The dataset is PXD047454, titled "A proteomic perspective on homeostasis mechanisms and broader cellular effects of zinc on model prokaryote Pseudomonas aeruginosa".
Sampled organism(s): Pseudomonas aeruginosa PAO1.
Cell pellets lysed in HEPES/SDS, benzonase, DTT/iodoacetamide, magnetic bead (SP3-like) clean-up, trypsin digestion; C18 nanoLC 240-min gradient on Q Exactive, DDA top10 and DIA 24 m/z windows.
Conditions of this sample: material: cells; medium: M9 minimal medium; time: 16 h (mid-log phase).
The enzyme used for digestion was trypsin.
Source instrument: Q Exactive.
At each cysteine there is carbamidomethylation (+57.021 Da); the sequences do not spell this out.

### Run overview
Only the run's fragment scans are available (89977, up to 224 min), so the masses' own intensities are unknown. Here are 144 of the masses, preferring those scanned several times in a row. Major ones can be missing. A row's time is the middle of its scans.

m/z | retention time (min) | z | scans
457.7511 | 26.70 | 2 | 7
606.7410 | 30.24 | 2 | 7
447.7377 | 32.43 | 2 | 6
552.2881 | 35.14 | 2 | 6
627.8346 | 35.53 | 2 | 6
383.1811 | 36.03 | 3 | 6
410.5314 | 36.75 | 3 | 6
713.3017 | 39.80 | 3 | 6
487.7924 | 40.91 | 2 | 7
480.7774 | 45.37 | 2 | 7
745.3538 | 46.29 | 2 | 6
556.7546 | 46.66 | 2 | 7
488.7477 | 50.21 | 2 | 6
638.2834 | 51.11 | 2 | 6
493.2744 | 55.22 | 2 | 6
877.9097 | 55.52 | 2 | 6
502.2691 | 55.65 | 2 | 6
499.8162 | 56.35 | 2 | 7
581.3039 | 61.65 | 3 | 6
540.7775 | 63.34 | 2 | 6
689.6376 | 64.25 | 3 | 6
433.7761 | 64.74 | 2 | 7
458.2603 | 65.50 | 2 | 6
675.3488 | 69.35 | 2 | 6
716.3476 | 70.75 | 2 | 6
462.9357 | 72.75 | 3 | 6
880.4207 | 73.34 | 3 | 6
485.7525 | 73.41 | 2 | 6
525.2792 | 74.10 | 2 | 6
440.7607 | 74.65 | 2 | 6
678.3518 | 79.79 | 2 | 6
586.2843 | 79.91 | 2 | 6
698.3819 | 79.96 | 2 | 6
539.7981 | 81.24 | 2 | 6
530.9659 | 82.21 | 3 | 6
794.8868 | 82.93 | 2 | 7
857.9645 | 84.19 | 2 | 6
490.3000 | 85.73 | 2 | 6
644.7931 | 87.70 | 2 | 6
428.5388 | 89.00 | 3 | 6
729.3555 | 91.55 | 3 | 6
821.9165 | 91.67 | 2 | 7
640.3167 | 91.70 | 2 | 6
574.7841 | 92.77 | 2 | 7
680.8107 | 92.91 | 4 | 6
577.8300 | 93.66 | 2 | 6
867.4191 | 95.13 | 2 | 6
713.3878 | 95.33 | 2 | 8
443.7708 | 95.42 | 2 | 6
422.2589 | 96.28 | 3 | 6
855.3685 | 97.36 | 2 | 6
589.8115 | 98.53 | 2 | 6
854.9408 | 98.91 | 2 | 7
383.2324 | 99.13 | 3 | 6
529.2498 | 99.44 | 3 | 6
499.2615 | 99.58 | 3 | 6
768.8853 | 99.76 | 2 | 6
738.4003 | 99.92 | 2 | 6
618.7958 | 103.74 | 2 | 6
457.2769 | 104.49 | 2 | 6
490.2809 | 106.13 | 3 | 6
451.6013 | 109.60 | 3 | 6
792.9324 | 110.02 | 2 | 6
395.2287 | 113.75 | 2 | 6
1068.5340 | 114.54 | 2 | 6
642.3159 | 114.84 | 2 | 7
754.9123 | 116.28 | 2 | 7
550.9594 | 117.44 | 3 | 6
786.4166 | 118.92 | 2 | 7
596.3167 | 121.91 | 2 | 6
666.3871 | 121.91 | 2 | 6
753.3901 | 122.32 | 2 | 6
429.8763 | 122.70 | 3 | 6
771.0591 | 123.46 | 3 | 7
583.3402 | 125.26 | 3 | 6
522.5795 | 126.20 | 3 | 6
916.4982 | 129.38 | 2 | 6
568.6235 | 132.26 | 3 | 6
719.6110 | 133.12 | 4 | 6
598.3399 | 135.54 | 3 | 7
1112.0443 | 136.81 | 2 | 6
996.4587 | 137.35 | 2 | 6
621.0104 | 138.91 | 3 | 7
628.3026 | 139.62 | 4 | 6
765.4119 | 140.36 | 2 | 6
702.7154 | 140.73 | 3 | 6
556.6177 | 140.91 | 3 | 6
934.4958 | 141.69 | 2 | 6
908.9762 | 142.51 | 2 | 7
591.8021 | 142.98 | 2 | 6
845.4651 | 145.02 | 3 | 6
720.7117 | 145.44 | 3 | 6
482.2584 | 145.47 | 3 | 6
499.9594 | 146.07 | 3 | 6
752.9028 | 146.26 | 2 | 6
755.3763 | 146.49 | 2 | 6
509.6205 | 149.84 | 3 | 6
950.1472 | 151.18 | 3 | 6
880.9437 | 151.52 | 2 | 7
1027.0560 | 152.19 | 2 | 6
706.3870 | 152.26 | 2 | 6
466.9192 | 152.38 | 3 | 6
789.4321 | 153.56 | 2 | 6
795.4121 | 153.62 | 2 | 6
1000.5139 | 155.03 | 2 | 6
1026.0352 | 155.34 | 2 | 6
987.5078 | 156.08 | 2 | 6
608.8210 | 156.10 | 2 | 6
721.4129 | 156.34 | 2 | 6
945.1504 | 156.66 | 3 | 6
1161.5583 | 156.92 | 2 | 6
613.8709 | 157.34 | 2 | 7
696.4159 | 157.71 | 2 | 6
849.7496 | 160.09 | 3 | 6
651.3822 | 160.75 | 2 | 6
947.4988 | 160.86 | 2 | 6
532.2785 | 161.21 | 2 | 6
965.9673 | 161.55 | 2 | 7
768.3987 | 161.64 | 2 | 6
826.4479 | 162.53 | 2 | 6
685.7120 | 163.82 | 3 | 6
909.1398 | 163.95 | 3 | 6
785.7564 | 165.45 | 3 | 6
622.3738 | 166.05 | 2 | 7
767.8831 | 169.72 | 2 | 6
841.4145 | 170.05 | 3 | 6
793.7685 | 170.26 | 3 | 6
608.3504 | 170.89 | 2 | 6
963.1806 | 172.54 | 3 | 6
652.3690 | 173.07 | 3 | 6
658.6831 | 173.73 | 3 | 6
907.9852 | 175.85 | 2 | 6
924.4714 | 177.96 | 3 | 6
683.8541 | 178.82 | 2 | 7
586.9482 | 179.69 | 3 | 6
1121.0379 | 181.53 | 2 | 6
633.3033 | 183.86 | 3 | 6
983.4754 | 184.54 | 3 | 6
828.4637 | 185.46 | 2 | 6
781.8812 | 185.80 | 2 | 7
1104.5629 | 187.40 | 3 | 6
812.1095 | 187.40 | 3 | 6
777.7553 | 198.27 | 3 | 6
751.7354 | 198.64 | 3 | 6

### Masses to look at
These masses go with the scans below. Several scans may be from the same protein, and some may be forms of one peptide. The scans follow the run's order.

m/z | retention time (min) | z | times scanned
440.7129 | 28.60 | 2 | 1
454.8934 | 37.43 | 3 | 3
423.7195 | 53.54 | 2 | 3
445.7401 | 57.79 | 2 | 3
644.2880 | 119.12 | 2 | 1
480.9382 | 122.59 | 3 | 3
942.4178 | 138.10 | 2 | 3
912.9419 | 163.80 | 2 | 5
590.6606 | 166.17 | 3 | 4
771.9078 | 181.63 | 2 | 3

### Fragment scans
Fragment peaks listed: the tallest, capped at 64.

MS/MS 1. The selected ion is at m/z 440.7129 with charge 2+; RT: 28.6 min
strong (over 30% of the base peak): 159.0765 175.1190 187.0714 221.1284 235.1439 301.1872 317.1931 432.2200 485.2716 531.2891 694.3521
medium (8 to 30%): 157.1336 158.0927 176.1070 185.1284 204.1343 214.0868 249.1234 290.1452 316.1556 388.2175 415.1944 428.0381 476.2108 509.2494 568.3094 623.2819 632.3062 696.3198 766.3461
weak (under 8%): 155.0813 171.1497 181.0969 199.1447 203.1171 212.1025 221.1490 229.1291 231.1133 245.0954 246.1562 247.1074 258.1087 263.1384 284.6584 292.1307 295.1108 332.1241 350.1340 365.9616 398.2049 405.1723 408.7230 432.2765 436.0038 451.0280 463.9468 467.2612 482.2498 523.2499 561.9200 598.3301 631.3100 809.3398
Assignment: GEYVDAAR
Posterior probability: 99%
Protein: NADH-quinone oxidoreductase subunit F (nuoF, Q9I0J7)
Annotated peaks: 158.0927 y1-NH3, 159.0765 a2, 175.1190 y1, 187.0714 b2, 229.1291 y2-NH3, 235.1439 int YV-CO, 246.1562 y2, 263.1384 int YV, 317.1931 y3, 332.1241 b3-H2O, 350.1340 b3, 415.1944 y4-NH3, 432.2200 y4, 531.2891 y5, 694.3521 y6
Further peaks fit a co-eluting peptide: AGEFADDR, charge 2, m/z 440.69; its peaks: 258.1087 b3, 290.1452 y2, 405.1723 y3, 476.2108 b5, 623.2819 y5, 809.3398 y7

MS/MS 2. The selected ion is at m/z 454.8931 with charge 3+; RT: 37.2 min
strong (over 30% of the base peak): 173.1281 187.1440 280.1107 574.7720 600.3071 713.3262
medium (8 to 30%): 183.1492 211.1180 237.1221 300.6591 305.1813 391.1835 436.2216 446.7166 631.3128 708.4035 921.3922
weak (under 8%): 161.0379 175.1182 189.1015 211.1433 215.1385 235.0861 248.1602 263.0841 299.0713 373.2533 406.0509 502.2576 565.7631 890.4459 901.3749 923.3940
Assignment: TLARPGSEDMGTK
Posterior probability: 99%
Protein: NADH-quinone oxidoreductase subunit F (nuoF, Q9I0J7)
Annotated peaks: 187.1440 a2, 215.1385 b2, 248.1602 y2, 305.1813 y3, 436.2216 y4, 565.7631 y11-H2O²⁺, 574.7720 y11²⁺, 631.3128 y12²⁺, 921.3922 y9

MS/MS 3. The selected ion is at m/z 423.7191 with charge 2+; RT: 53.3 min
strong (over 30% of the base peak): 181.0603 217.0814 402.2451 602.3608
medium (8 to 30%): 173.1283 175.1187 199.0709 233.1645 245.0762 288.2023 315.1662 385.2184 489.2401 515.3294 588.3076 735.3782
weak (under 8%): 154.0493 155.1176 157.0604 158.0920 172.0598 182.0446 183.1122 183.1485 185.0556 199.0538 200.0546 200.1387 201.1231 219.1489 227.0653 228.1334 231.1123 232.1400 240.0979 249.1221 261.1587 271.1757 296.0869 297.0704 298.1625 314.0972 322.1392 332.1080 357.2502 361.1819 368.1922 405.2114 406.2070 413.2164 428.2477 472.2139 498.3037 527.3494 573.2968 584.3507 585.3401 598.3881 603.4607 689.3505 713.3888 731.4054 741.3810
Assignment: DESLNIR
Posterior probability: 99%
Protein: NADH-quinone oxidoreductase subunit F (nuoF, Q9I0J7)
Annotated peaks: 158.0920 y1-NH3, 173.1283 int SL-CO, 175.1187 y1, 183.1122 int SL-H2O, 200.1387 int LN-CO, 201.1231 int SL, 217.0814 a2, 227.0653 b2-H2O, 228.1334 int LN, 245.0762 b2, 271.1757 y2-NH3, 288.2023 y2, 314.0972 b3-H2O, 315.1662 int SLN, 332.1080 b3, 385.2184 y3-NH3, 402.2451 y3, 428.2477 int SLNI, 498.3037 y4-NH3, 515.3294 y4, 584.3507 y5-H2O, 585.3401 y5-NH3, 602.3608 y5, 713.3888 y6-H2O, 731.4054 y6

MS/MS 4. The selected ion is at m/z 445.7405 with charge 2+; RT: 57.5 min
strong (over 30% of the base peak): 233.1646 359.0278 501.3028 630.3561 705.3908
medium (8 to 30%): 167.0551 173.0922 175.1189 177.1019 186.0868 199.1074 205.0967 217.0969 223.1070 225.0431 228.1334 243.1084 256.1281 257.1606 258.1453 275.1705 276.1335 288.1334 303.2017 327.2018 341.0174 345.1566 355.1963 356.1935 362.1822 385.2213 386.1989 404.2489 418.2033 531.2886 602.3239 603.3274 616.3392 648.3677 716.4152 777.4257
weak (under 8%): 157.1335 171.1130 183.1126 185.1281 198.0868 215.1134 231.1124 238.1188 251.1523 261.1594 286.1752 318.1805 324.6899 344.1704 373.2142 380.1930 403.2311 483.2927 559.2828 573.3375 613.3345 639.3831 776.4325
Assignment: GGAGFPTGVK
Posterior probability: 99%
Protein: NADH-quinone oxidoreductase subunit F (nuoF, Q9I0J7)
Annotated peaks: 186.0868 b3, 215.1134 a4, 238.1188 int PTG-H2O, 243.1084 b4, 251.1523 y5²⁺, 256.1281 int PTG, 258.1453 int TGV, 276.1335 int AGF, 286.1752 y3-NH3, 303.2017 y3, 324.6899 y6²⁺, 355.1963 int PTGV, 404.2489 y4, 483.2927 y5-H2O, 501.3028 y5, 630.3561 y6-H2O, 648.3677 y6, 705.3908 y7, 776.4325 y8
Further peaks fit a co-eluting peptide: LFGAVQQK, charge 2, m/z 445.76; its peaks: 261.1594 b2, 275.1705 y2, 318.1805 b3, 403.2311 y3, 573.3375 y5, 616.3392 b6, 777.4257 y7

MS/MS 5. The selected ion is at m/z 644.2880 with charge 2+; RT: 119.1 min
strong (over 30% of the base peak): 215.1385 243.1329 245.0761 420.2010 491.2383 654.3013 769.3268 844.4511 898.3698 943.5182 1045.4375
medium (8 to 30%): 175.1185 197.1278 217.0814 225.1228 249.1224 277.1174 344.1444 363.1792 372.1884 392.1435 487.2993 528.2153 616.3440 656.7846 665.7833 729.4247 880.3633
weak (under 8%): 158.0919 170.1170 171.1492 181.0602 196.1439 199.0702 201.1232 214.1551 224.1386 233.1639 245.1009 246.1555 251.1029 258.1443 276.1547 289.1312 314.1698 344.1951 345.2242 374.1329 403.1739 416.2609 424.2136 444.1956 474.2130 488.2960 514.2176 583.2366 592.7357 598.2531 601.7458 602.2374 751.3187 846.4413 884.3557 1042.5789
Assignment: ELFEDYAGGMR
Posterior probability: 99%
Protein: NADH-quinone oxidoreductase subunit F (nuoF, Q9I0J7)
Annotated peaks: 158.0919 y1-NH3, 175.1185 y1, 215.1385 a2, 217.0814 int ED-CO, 225.1228 b2-H2O, 243.1329 b2, 245.0761 int ED, 249.1224 int FE-CO, 277.1174 int FE, 289.1312 y2-NH3, 363.1792 y3, 372.1884 b3-H2O, 374.1329 int FED-H2O, 392.1435 int FED, 403.1739 y4-NH3, 420.2010 y4, 474.2130 y5-NH3, 491.2383 y5, 514.2176 y9-H2O²⁺, 654.3013 y6, 751.3187 y7-H2O, 769.3268 y7, 880.3633 y8-H2O, 898.3698 y8, 1045.4375 y9

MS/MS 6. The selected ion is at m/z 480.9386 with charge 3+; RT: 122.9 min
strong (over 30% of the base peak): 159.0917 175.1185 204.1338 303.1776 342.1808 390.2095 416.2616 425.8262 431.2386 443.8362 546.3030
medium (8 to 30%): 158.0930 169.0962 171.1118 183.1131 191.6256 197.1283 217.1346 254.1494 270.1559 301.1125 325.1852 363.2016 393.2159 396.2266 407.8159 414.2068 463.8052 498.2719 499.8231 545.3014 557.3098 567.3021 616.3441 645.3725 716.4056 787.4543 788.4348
Assignment: SKPPFPAAVGVWGK
Posterior probability: 99%
Protein: NADH-quinone oxidoreductase subunit F (nuoF, Q9I0J7)
Annotated peaks: 159.0917 imm W, 204.1338 y2, 270.1559 b5-H2O²⁺, 342.1808 int PPF, 363.2016 b7²⁺, 390.2095 y3, 393.2159 b4-NH3, 396.2266 int PAAVG, 546.3030 y5, 557.3098 b5, 645.3725 y6, 716.4056 y7, 787.4543 y8

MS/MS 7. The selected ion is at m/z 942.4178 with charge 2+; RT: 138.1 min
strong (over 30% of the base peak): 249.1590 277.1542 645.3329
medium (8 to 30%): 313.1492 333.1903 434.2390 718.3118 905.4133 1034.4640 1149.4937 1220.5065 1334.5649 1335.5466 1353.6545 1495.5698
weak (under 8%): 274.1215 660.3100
Assignment: YLLCNADEMEPNTWK
Posterior probability: 99%
Protein: NADH-quinone oxidoreductase subunit F (nuoF, Q9I0J7)
Annotated peaks: 249.1590 a2, 274.1215 int LC, 277.1542 b2, 313.1492 int PNT, 333.1903 y2, 434.2390 y3, 645.3329 y5, 718.3118 b6-NH3, 905.4133 y7, 1034.4640 y8, 1149.4937 y9, 1220.5065 y10, 1334.5649 y11

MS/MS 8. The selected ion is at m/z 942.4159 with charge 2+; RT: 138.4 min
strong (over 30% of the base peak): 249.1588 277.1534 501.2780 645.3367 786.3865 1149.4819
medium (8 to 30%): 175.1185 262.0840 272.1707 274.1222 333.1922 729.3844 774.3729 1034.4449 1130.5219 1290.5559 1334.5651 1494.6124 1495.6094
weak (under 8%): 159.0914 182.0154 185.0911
The same precursor as scan 7 and at about the same time. Shared peaks include scan 7's b2, y2, y5, y8, y9 and y11.
Assignment: YLLCNADEMEPNTWK
Posterior probability: 99%
Protein: NADH-quinone oxidoreductase subunit F (nuoF, Q9I0J7)
Annotated peaks: 159.0914 imm W, 249.1588 a2, 274.1222 int LC, 277.1534 b2, 333.1922 y2, 645.3367 y5, 774.3729 y6, 1034.4449 y8, 1149.4819 y9, 1334.5651 y11, 1494.6124 y12, 1495.6094 y12 isotope

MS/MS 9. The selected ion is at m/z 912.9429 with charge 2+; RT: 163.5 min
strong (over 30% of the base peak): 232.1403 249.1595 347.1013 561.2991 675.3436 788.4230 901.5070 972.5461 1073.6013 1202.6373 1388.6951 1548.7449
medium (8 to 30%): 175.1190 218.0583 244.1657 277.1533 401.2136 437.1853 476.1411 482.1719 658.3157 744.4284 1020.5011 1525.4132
Assignment: YICGEETALINSLEGR
Posterior probability: 99%
Protein: NADH-quinone oxidoreductase subunit F (nuoF, Q9I0J7)
Annotated peaks: 175.1190 y1, 218.0583 int CG, 232.1403 y2, 249.1595 a2, 277.1533 b2, 347.1013 int CGE, 437.1853 b3, 476.1411 int CGEE, 561.2991 y5, 658.3157 y6-NH3, 675.3436 y6, 788.4230 y7, 901.5070 y8, 972.5461 y9, 1073.6013 y10, 1202.6373 y11, 1388.6951 y13, 1548.7449 y14

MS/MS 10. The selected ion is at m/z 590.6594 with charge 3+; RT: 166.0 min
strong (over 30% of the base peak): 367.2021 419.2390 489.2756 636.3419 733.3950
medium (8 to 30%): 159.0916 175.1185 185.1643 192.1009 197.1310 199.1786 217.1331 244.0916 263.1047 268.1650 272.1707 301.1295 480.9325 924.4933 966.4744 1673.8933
Assignment: VKNPGLWELPFGVSAR
Posterior probability: 90%
Protein: NADH-quinone oxidoreductase subunit F (nuoF, Q9I0J7)
Annotated peaks: 159.0916 imm W, 175.1185 y1, 268.1650 int PGL, 367.2021 y7²⁺, 489.2756 y5, 636.3419 y6, 733.3950 y7, 924.4933 b8

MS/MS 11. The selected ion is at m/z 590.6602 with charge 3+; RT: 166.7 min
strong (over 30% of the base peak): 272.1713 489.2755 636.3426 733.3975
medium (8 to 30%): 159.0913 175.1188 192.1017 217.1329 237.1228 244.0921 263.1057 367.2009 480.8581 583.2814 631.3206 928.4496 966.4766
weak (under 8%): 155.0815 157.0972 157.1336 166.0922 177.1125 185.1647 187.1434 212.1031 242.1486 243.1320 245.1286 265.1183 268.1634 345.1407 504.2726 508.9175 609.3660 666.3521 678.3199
Same precursor as scan 10. The peaks in common include scan 10's y1, y5, y6, y7 and y7²⁺.
Assignment: VKNPGLWELPFGVSAR
Posterior probability: 90%
Protein: NADH-quinone oxidoreductase subunit F (nuoF, Q9I0J7)
Annotated peaks: 155.0815 int PG, 157.0972 int GV, 159.0913 imm W, 175.1188 y1, 212.1031 int NP, 217.1329 int PF-CO, 243.1320 int EL, 245.1286 int PF, 268.1634 int PGL, 367.2009 y7²⁺, 489.2755 y5, 583.2814 int PGLWE, 609.3660 b6, 636.3426 y6, 666.3521 y12²⁺, 733.3975 y7

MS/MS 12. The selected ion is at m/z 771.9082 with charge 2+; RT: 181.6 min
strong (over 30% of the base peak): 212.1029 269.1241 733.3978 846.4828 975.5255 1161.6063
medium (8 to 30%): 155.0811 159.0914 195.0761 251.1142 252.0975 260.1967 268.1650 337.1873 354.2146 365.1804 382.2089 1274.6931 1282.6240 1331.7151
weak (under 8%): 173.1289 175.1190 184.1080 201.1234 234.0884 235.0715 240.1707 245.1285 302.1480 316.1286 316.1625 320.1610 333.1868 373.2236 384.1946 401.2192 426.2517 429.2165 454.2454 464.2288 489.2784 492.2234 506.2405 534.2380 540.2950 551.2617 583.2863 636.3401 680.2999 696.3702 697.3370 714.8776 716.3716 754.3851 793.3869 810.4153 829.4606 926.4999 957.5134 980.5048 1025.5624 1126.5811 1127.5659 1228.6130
Compared with scan 10, the neutral mass is about 227.15 Da lighter. Shared peaks include scan 10's y1, y5, y6 and y7. Shifted by that mass: that scan's b8 to 697.3370 (b6 here).
Assignment: NPGLWELPFGVSAR
Posterior probability: 99%
Protein: NADH-quinone oxidoreductase subunit F (nuoF, Q9I0J7)
Annotated peaks: 155.0811 int PG, 159.0914 imm W, 175.1190 y1, 184.1080 a2, 195.0761 b2-NH3, 212.1029 b2, 245.1285 int PF, 251.1142 b3-H2O, 252.0975 b3-NH3, 268.1650 int PGL, 269.1241 b3, 302.1480 int PFG, 316.1286 int WE, 316.1625 y3-NH3, 333.1868 y3, 354.2146 a4, 365.1804 b4-NH3, 382.2089 b4, 401.2192 int PFGV, 429.2165 int LWE, 454.2454 int PGLW, 489.2784 y5, 551.2617 b5-NH3, 583.2863 int PGLWE, 636.3401 y6, 680.2999 b6-NH3, 696.3702 int PGLWEL, 697.3370 b6, 716.3716 y7-NH3, 733.3978 y7, 793.3869 b7-NH3, 810.4153 b7, 829.4606 y8-NH3, 846.4828 y8, 957.5134 y9-H2O, 975.5255 y9, 1161.6063 y10, 1274.6931 y11, 1331.7151 y12

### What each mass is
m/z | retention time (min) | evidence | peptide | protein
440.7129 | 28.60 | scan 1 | GEYVDAAR | nuoF
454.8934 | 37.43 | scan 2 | TLARPGSEDMGTK | nuoF
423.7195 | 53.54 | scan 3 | DESLNIR | nuoF
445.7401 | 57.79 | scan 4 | GGAGFPTGVK | nuoF
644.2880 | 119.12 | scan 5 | ELFEDYAGGMR | nuoF
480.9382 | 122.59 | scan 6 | SKPPFPAAVGVWGK | nuoF
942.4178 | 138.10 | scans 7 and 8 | YLLCNADEMEPNTWK | nuoF
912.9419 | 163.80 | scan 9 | YICGEETALINSLEGR | nuoF
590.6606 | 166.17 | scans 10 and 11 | VKNPGLWELPFGVSAR | nuoF
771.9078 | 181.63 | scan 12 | NPGLWELPFGVSAR | nuoF

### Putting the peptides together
- Scans 1, 2, 3, 4, 5, 6, 7, 8, 9, 10, 11 and 12: 10 peptides of NADH-quinone oxidoreductase subunit F (nuoF, Q9I0J7). These scans cover residues 71-80, 87-108, 142-149, 186-201, 207-220, 246-258 and 266-292 of its 448 residues.